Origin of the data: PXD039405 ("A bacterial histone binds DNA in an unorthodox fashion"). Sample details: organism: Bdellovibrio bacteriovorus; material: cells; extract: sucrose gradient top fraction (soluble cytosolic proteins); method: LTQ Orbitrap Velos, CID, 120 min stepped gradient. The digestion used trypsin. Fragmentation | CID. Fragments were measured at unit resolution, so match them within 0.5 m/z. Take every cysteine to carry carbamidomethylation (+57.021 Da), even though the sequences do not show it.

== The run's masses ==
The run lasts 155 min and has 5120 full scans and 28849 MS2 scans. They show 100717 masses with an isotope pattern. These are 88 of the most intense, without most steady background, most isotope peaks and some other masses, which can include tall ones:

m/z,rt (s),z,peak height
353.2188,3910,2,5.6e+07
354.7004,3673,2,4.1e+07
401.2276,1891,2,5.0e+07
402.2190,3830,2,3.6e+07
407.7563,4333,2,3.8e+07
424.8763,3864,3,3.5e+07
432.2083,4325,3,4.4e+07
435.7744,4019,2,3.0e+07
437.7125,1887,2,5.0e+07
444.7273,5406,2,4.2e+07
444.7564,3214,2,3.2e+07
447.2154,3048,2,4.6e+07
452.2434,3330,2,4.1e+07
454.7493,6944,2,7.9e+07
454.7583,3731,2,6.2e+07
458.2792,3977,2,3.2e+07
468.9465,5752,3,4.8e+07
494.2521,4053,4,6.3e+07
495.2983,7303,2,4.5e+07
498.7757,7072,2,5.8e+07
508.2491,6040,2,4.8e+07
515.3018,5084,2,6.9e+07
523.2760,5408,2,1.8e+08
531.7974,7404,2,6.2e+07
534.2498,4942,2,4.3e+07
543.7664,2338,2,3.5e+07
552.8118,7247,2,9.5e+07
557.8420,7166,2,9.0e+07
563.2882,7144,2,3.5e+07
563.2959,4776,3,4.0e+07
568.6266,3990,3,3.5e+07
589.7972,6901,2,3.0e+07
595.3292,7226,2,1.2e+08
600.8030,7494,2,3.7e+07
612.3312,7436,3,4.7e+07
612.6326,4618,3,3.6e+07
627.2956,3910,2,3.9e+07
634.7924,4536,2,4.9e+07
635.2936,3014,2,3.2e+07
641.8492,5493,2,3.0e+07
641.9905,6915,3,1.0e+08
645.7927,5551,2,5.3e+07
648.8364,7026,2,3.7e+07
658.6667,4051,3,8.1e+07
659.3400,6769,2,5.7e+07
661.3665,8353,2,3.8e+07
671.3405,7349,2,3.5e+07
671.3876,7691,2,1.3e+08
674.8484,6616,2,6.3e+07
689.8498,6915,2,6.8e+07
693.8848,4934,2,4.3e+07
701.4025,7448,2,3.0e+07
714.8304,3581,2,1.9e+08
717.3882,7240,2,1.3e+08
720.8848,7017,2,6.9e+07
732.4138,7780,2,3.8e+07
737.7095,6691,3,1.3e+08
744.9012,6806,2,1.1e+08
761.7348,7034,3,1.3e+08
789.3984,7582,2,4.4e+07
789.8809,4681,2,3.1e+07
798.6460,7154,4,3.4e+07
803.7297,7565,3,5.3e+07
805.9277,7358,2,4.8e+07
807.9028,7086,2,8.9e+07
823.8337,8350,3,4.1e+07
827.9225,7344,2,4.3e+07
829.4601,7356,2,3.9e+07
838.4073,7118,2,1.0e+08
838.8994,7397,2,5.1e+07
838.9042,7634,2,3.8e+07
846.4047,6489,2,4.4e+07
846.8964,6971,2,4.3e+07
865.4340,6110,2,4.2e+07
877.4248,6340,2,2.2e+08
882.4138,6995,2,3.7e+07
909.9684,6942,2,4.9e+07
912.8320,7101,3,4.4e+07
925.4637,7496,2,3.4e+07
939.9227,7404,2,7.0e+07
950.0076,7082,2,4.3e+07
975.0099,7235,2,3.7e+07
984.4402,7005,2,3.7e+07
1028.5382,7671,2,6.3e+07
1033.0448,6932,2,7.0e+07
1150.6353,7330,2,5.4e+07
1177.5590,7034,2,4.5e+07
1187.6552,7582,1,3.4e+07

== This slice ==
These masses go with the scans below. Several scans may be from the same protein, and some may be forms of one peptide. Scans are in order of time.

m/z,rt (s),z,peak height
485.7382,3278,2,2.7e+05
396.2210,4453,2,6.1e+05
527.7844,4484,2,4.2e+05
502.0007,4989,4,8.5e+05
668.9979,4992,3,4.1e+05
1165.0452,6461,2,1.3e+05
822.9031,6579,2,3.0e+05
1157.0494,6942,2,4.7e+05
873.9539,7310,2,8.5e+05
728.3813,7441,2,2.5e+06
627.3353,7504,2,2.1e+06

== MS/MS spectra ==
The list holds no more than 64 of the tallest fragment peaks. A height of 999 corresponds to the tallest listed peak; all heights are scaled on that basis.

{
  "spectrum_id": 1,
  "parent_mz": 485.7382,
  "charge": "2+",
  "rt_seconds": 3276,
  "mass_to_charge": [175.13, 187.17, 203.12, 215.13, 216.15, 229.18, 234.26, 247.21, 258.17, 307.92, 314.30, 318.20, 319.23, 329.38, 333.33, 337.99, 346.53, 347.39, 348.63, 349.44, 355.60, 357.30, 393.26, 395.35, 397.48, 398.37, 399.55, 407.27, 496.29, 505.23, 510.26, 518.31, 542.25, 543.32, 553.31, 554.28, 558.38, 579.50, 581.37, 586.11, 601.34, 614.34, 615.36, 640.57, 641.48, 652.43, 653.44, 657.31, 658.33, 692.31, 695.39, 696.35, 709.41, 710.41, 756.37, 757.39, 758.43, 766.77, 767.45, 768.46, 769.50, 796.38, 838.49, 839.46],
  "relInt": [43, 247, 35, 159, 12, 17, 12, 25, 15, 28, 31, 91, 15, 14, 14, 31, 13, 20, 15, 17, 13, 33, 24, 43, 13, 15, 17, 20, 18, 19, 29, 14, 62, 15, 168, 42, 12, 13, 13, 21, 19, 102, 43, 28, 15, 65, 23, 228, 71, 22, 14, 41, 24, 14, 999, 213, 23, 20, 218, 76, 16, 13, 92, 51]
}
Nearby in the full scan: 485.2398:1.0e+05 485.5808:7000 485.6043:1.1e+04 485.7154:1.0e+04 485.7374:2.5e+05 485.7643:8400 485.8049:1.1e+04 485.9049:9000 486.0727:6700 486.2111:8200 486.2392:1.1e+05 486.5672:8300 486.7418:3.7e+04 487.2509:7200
Match: TIVDM[Oxidation]GYR
Conf.: 99%
Source protein: L-glutamate gamma-semialdehyde dehydrogenase (putA, Q6MNK1)
Labelled peaks: y1 +R (175.13) | y3 +GY (395.35) | y4 +M[Oxidation] (542.25) | y5 +D (657.31) | y6 +V (756.37) | b2 +TI (215.13) | b3 +V (314.30) | a2 (187.17) | y4 iso1 (543.32) | y5 iso1 (658.33) | y6 iso1 (757.39)

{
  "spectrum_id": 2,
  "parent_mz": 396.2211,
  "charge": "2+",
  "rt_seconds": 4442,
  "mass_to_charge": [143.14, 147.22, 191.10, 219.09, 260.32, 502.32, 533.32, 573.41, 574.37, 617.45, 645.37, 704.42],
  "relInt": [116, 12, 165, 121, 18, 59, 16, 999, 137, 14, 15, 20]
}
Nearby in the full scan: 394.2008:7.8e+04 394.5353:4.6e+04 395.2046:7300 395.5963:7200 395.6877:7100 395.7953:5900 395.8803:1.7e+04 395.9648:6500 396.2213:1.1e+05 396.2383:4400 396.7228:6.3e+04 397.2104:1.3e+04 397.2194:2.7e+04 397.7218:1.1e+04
Match: SMAELLK
Conf.: 99%
Source protein: L-glutamate gamma-semialdehyde dehydrogenase (putA, Q6MNK1)
Labelled peaks: y1 +K (147.22) | y2 +L (260.32) | y4 +EL (502.32) | y5 +A (573.41) | y6 +M (704.42) | b2 +SM (219.09) | b6 (645.37) | a2 (191.10) | y5 iso1 (574.37)

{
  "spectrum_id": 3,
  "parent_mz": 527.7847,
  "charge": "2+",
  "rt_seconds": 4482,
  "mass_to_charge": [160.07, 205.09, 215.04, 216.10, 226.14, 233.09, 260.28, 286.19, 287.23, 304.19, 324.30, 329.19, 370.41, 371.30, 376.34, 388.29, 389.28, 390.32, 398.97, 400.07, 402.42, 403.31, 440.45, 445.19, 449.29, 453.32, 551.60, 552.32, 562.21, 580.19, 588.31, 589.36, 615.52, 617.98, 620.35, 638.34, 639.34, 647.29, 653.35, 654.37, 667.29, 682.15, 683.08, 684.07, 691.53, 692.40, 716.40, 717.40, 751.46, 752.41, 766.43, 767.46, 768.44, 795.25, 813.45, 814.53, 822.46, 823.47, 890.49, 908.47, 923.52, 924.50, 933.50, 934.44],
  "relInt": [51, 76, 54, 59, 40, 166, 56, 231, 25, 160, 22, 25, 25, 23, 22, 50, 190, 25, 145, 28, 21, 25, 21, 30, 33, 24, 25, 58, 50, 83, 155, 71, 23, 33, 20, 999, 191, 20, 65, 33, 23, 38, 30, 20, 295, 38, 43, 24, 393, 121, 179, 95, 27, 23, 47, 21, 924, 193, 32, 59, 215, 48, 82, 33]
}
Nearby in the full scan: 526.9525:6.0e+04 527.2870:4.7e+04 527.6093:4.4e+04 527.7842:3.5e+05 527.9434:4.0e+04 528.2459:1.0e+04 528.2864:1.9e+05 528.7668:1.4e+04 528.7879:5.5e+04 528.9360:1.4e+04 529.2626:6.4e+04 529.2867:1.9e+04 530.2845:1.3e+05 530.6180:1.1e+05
Match: MTALYSQIK
Conf.: 99%
Source protein: L-glutamate gamma-semialdehyde dehydrogenase (putA, Q6MNK1)
Labelled peaks: y2 +IK (260.28) | y3 +Q (388.29) | y5 +YS (638.34) | y6 +L (751.46) | y7 +A (822.46) | y8 +T (923.52) | b2 +MT (233.09) | b3 +A (304.19) | b5 +LY (580.19) | b6 +S (667.29) | b8 +QI (908.47) | y5-H2O (620.35) | b2-H2O (215.04) | b3-H2O (286.19) | b5-H2O (562.21) | b8-H2O (890.49) | a2 (205.09) | a5 (552.32) | y5 iso1 (639.34) | y6 iso1 (752.41) | y7 iso1 (823.47) | y8 iso1 (924.50)

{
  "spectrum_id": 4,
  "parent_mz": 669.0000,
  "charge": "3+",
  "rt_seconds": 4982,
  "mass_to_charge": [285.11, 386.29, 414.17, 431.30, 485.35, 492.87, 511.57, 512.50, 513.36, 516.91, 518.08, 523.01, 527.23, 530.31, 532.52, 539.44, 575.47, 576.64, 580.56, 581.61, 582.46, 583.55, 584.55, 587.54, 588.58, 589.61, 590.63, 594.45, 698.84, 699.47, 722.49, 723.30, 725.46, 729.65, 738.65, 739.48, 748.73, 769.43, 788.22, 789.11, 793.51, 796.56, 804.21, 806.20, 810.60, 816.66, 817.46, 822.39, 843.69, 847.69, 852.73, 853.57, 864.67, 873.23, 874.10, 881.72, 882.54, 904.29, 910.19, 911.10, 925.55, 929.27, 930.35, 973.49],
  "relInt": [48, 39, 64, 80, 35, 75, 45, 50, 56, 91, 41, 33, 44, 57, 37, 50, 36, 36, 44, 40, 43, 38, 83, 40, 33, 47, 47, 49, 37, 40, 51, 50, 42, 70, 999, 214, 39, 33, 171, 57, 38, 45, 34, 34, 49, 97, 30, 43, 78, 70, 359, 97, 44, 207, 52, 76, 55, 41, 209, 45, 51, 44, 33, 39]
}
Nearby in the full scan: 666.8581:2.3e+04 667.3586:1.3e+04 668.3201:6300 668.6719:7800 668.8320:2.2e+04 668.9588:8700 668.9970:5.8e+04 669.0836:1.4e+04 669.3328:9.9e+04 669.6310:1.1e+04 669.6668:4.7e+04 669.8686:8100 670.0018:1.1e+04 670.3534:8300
Match: WDEVPQIDRDHEGALPK
Conf.: 99%
Source protein: L-glutamate gamma-semialdehyde dehydrogenase (putA, Q6MNK1)
Labelled peaks: y5 (485.35) | y13²⁺ (738.65) | y14²⁺ +V (788.22) | y15²⁺ +E (852.73) | y16²⁺ +D (910.19) | b3 +WDE (431.30) | b4 +V (530.31) | b15-NH3²⁺ (873.23)

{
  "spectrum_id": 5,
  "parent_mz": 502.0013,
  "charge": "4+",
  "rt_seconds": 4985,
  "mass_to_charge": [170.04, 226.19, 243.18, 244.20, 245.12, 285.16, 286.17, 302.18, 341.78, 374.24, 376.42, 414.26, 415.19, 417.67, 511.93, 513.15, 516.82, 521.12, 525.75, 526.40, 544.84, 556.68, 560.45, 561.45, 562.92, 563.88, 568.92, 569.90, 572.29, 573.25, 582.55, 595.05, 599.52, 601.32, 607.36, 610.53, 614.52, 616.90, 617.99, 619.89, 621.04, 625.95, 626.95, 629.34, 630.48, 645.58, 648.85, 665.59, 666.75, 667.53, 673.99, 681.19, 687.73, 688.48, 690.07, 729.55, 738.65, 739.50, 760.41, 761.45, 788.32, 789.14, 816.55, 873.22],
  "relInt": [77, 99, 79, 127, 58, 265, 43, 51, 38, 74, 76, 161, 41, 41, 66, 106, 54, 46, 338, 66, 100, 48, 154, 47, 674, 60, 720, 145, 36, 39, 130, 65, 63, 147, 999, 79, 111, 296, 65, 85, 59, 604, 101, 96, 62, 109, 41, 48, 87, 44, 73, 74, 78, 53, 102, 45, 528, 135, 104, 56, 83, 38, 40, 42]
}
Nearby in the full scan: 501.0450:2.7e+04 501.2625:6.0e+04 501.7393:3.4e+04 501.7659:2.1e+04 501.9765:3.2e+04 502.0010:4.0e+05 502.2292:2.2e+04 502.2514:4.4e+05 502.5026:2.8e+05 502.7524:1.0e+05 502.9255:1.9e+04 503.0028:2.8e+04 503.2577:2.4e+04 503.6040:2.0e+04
Match: WDEVPQIDRDHEGALPK
Conf.: 99%
Source protein: L-glutamate gamma-semialdehyde dehydrogenase (putA, Q6MNK1)
Labelled peaks: y2 +PK (244.20) | y6 (614.52) | y9²⁺ +RDH (511.93) | y11²⁺ +ID (625.95) | y12²⁺ +Q (690.07) | y13²⁺ +P (738.65) | y14²⁺ +V (788.32) | y14³⁺ (525.75) | y15³⁺ +E (568.92) | y16³⁺ +D (607.36) | b2 +WD (302.18) | y2-H2O (226.19) | y10-H2O²⁺ (560.45) | y11-H2O²⁺ (616.90)

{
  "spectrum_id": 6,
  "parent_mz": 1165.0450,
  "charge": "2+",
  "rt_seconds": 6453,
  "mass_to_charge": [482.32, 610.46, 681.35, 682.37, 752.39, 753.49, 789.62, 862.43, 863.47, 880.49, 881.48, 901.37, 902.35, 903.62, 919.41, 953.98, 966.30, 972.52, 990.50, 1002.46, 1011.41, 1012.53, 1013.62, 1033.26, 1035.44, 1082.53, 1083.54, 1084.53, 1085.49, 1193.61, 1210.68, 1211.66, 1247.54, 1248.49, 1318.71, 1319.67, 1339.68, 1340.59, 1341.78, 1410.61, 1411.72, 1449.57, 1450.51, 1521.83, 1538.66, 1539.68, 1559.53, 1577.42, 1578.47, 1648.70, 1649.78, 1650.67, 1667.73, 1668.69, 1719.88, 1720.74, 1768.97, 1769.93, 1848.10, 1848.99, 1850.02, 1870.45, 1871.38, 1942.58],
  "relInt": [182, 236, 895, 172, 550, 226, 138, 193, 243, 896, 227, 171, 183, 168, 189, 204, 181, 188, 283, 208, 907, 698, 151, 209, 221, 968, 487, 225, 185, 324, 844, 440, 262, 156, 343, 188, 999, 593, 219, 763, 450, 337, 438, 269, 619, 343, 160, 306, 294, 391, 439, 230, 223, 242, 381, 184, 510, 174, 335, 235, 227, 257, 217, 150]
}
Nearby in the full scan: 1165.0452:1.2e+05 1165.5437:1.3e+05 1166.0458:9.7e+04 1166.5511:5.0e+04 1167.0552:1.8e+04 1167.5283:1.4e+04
Match: IQM[Oxidation]ATTEQAEQAMQAAQTAYK
Conf.: 99%
Source protein: L-glutamate gamma-semialdehyde dehydrogenase (putA, Q6MNK1)
Labelled peaks: y4 (482.32) | y5 +Q (610.46) | y6 +A (681.35) | y7 +A (752.39) | y8 +Q (880.49) | y9 +M (1011.41) | y10 +A (1082.53) | y11 +Q (1210.68) | y12 +E (1339.68) | y13 +A (1410.61) | y14 +Q (1538.66) | y15 +E (1667.73) | y16 +T (1768.97) | b8 (919.41) | b9 +A (990.50) | b11 +EQ (1247.54) | b12 +A (1318.71) | b13 +M (1449.57) | b15 +QA (1648.70) | b16 +A (1719.88) | y8-H2O (862.43) | y8-NH3 (863.47) | b8-H2O (901.37) | b8-NH3 (902.35) | b9-H2O (972.52) | b14-H2O (1559.53) | y6 iso1 (682.37) | y7 iso1 (753.49) | y8 iso1 (881.48) | y9 iso1 (1012.53) | y10 iso1 (1083.54) | y11 iso1 (1211.66) | b11 iso1 (1248.49) | b12 iso1 (1319.67) | y12 iso1 (1340.59) | y13 iso1 (1411.72) | y14 iso1 (1539.68) | y15 iso1 (1668.69) | b16 iso1 (1720.74) | y16 iso1 (1769.93)

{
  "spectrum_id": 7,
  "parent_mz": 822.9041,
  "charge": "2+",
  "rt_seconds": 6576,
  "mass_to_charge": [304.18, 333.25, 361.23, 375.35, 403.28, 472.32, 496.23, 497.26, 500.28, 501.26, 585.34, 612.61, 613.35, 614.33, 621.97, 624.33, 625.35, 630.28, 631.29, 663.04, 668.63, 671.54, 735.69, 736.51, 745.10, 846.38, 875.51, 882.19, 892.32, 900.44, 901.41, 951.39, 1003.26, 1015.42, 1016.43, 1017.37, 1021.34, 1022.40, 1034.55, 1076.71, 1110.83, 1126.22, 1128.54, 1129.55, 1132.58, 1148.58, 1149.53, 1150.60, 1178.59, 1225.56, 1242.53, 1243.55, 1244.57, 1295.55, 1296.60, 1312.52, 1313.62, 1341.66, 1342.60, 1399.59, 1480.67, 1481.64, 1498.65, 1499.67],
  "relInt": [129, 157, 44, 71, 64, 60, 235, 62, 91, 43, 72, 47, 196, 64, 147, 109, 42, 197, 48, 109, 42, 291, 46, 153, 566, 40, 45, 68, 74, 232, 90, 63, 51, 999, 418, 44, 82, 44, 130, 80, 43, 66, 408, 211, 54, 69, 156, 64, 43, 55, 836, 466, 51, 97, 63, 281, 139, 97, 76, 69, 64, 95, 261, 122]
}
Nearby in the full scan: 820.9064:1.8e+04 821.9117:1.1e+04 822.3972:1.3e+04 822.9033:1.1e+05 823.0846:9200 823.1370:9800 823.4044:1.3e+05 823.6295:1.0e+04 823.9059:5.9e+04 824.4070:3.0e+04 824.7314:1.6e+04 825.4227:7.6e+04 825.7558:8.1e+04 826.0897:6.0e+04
Match: GVFVNLDM[Oxidation]EQYSVK
Conf.: 99%
Source protein: L-glutamate gamma-semialdehyde dehydrogenase (putA, Q6MNK1)
Labelled peaks: y3 +SVK (333.25) | y4 +Y (496.23) | y5 +Q (624.33) | y7 +M[Oxidation]E (900.44) | y8 +D (1015.42) | y9 +L (1128.54) | y10 +N (1242.53) | y10²⁺ (621.97) | y11 +V (1341.66) | y11²⁺ (671.54) | y12²⁺ +F (745.10) | b3 +GVF (304.18) | b4 +V (403.28) | b6 +NL (630.28) | b8 +DM[Oxidation] (892.32) | b9 +E (1021.34) | b10 +Q (1149.53) | b11 +Y (1312.52) | b12 +S (1399.59) | b13 +V (1498.65) | y10-NH3 (1225.56) | b5-NH3 (500.28) | b6-NH3 (613.35) | b8-NH3 (875.51) | b10-NH3 (1132.58) | b11-NH3 (1295.55) | b13-H2O (1480.67) | b13-NH3 (1481.64) | a4 (375.35) | y4 iso1 (497.26) | b6-NH3 iso1 (614.33) | y5 iso1 (625.35) | b6 iso1 (631.29) | y7 iso1 (901.41) | y8 iso1 (1016.43) | b9 iso1 (1022.40) | y9 iso1 (1129.55) | b10 iso1 (1150.60) | y10 iso1 (1243.55) | b11-NH3 iso1 (1296.60) | b11 iso1 (1313.62) | y11 iso1 (1342.60) | b13 iso1 (1499.67)

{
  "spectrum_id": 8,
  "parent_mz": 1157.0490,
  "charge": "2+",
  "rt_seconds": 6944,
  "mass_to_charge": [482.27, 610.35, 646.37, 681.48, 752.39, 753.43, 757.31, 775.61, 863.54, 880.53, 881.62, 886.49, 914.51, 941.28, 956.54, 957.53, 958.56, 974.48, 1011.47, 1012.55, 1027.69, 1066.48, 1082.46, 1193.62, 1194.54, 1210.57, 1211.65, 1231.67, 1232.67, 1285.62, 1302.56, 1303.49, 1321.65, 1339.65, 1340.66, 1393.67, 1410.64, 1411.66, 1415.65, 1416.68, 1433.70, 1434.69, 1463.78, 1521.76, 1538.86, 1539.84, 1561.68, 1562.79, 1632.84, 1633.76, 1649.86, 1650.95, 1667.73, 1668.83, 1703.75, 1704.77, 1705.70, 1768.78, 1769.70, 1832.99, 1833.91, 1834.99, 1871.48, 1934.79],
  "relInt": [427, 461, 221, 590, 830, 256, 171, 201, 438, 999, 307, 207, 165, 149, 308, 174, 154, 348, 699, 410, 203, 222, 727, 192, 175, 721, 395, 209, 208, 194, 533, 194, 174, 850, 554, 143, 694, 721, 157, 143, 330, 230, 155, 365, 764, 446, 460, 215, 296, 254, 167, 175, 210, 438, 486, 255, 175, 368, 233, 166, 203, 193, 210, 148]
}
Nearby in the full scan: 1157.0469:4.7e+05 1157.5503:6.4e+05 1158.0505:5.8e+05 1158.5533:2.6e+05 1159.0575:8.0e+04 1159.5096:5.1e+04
Against scan 6, this peptide measures about 15.99 Da lighter. Shared peaks include scan 6's y9, y10, y11, y12, y13, y14, y15 and y16. Moved by the same mass: scan 6's b9 to 974.48, b11 to 1231.67, b12 to 1302.56, b13 to 1433.70, b15 to 1632.84.
Match: IQMATTEQAEQAMQAAQTAYK
Conf.: 99%
Source protein: L-glutamate gamma-semialdehyde dehydrogenase (putA, Q6MNK1)
Labelled peaks: y4 (482.27) | y5 +Q (610.35) | y6 +A (681.48) | y7 +A (752.39) | y8 +Q (880.53) | y9 +M (1011.47) | y10 +A (1082.46) | y11 +Q (1210.57) | y12 +E (1339.65) | y13 +A (1410.64) | y14 +Q (1538.86) | y15 +E (1667.73) | y16 +T (1768.78) | b6 (646.37) | b9 +EQA (974.48) | b11 +EQ (1231.67) | b12 +A (1302.56) | b13 +M (1433.70) | b14 +Q (1561.68) | b15 +A (1632.84) | b16 +A (1703.75) | y11-NH3 (1193.62) | y12-H2O (1321.65) | y13-NH3 (1393.67) | y19-H2O²⁺ (1027.69) | b7-H2O (757.31) | b8-NH3 (886.49) | b9-H2O (956.54) | b12-NH3 (1285.62) | b13-H2O (1415.65) | y7 iso1 (753.43) | y8 iso1 (881.62) | b9-H2O iso1 (957.53) | y9 iso1 (1012.55) | y11-NH3 iso1 (1194.54) | y11 iso1 (1211.65) | b12 iso1 (1303.49) | y12 iso1 (1340.66) | y13 iso1 (1411.66) | b13-H2O iso1 (1416.68) | b13 iso1 (1434.69) | y14 iso1 (1539.84) | b14 iso1 (1562.79) | b15 iso1 (1633.76) | b16 iso1 (1704.77) | y16 iso1 (1769.70)

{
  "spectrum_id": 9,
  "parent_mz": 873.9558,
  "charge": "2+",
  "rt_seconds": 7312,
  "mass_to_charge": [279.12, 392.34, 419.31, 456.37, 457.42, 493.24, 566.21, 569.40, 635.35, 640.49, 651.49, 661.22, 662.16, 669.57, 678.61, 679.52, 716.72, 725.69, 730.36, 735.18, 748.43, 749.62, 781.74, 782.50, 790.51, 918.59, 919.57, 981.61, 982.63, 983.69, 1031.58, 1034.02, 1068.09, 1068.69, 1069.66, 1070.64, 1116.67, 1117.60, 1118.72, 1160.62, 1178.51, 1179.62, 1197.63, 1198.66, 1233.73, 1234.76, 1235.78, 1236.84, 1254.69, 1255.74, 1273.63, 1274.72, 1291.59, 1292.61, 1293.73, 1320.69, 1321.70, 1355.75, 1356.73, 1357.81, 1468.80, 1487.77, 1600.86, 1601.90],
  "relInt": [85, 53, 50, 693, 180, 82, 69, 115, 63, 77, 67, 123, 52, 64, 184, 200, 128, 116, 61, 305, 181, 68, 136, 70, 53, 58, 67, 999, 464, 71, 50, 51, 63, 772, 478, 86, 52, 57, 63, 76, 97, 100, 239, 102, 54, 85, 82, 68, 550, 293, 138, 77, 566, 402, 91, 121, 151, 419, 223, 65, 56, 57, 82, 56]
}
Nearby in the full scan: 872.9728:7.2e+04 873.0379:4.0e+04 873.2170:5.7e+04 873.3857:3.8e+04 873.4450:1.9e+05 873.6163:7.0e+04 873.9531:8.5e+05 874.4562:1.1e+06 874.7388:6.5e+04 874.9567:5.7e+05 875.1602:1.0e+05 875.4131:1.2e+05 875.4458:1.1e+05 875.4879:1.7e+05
Match: MFITGESPDEALPVLK
Conf.: 99%
Source protein: L-glutamate gamma-semialdehyde dehydrogenase (putA, Q6MNK1)
Labelled peaks: y4 (456.37) | y5 +L (569.40) | y6 +A (640.49) | y9 +PDE (981.61) | y10 +S (1068.69) | y11 +E (1197.63) | y12 +G (1254.69) | y13 +T (1355.75) | y13²⁺ (678.61) | y14 +I (1468.80) | y14²⁺ (735.18) | b2 +MF (279.12) | b3 +I (392.34) | b4 +T (493.24) | b6 +GE (679.52) | b11 (1178.51) | b12 +L (1291.59) | b14 +PV (1487.77) | b15 +L (1600.86) | y11-H2O (1179.62) | y13-H2O²⁺ (669.57) | b6-H2O (661.22) | b7-H2O (748.43) | b11-H2O (1160.62) | b12-H2O (1273.63) | a6 (651.49) | y4 iso1 (457.42) | b6-H2O iso1 (662.16) | b7-H2O iso1 (749.62) | y9 iso1 (982.63) | y10 iso1 (1069.66) | y11 iso1 (1198.66) | y12 iso1 (1255.74) | b12-H2O iso1 (1274.72) | b12 iso1 (1292.61) | y13 iso1 (1356.73) | b15 iso1 (1601.90)

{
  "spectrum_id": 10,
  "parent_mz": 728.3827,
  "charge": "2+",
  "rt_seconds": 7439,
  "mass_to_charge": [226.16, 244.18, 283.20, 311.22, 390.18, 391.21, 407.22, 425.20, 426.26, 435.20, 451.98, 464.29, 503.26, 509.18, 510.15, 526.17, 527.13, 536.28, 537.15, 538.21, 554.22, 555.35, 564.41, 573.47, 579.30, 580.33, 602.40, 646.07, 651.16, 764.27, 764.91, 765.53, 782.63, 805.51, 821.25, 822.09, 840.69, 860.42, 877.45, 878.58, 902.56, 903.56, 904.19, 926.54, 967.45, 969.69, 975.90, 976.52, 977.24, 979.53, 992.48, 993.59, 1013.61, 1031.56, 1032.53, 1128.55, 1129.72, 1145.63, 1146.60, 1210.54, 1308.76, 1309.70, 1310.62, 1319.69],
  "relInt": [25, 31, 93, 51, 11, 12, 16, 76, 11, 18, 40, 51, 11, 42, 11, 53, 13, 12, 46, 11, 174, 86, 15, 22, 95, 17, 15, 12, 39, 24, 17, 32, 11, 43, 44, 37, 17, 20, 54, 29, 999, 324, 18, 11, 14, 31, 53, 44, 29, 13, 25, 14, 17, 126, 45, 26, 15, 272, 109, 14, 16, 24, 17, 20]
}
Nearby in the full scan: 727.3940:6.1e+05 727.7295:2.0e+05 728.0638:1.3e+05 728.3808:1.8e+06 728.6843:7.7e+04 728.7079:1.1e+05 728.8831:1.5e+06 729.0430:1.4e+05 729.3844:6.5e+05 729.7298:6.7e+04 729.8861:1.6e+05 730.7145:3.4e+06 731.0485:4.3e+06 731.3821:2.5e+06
Match: FYNEPLLDFAVK
Conf.: 99%
Source protein: L-glutamate gamma-semialdehyde dehydrogenase (putA, Q6MNK1)
Labelled peaks: y4 (464.29) | y5 +D (579.30) | y7 +LL (805.51) | y8 +P (902.56) | y8²⁺ (451.98) | y9 +E (1031.56) | y10 +N (1145.63) | y10²⁺ (573.47) | b2 +FY (311.22) | b3 +N (425.20) | b4 +E (554.22) | b5 +P (651.16) | b6 +L (764.27) | b7 +L (877.45) | b8 +D (992.48) | b10 +FA (1210.54) | b11 +V (1309.70) | y10-NH3 (1128.55) | b4-NH3 (537.15) | b7-NH3 (860.42) | a2 (283.20) | a4 (526.17) | b3 iso1 (426.26) | b4-NH3 iso1 (538.21) | b4 iso1 (555.35) | y5 iso1 (580.33) | b7 iso1 (878.58) | y8 iso1 (903.56) | b8 iso1 (993.59) | y9 iso1 (1032.53) | y10-NH3 iso1 (1129.72) | y10 iso1 (1146.60) | b11 iso1 (1310.62)

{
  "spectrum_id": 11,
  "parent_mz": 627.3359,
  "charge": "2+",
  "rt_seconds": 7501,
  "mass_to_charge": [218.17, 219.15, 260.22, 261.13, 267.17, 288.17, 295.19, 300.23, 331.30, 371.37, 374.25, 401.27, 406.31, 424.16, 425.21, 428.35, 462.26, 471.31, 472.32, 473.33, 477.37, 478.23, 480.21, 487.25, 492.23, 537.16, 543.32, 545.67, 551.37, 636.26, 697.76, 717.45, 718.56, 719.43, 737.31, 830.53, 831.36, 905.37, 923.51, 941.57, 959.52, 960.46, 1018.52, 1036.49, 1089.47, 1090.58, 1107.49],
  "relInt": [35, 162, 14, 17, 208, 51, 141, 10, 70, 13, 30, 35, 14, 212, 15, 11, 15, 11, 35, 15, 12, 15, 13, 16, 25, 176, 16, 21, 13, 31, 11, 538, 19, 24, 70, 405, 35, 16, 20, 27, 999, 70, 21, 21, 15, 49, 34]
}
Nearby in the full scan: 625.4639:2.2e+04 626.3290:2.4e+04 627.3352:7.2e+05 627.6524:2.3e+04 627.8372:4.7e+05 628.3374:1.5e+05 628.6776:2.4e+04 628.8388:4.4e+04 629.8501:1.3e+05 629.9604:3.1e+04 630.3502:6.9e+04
Match: YMELVTWLAK
Conf.: 90%
Could also be: YMELISWLAK (confidence 5%)
The fragments do not clearly separate these candidates.
Source protein: L-glutamate gamma-semialdehyde dehydrogenase (putA, Q6MNK1)
Labelled peaks, taking the likeliest candidate: y2 +AK (218.17) | y3 +L (331.30) | y6 +VTW (717.45) | y7 +L (830.53) | y8 +E (959.52) | y9 +M (1090.58) | b2 +YM (295.19) | b3 +E (424.16) | b4 +L (537.16) | b5 +V (636.26) | b6 +T (737.31) | b7 +W (923.51) | b8 +L (1036.49) | b9 +A (1107.49) | y8-H2O (941.57) | b6-H2O (719.43) | b8-H2O (1018.52) | a2 (267.17) | b3 iso1 (425.21) | y6 iso1 (718.56) | y7 iso1 (831.36) | y8 iso1 (960.46)

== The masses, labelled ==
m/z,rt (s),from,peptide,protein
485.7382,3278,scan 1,TIVDM[Oxidation]GYR,putA
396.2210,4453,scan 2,SMAELLK,putA
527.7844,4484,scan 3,MTALYSQIK,putA
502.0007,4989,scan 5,WDEVPQIDRDHEGALPK,putA
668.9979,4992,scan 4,WDEVPQIDRDHEGALPK,putA
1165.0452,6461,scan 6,IQM[Oxidation]ATTEQAEQAMQAAQTAYK,putA
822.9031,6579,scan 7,GVFVNLDM[Oxidation]EQYSVK,putA
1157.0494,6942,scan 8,IQMATTEQAEQAMQAAQTAYK,putA
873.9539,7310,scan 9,MFITGESPDEALPVLK,putA
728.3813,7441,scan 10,FYNEPLLDFAVK,putA
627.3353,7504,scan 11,YMELVTWLAK,putA

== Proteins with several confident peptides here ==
- Scans 1, 2, 3, 4, 5, 6, 7, 8, 9, 10 and 11: 9 peptides of L-glutamate gamma-semialdehyde dehydrogenase (putA, Q6MNK1). These scans cover residues 114-129, 160-169, 174-190, 197-205, 231-244, 390-397, 437-443, 463-474 and 525-545 of its 982 residues.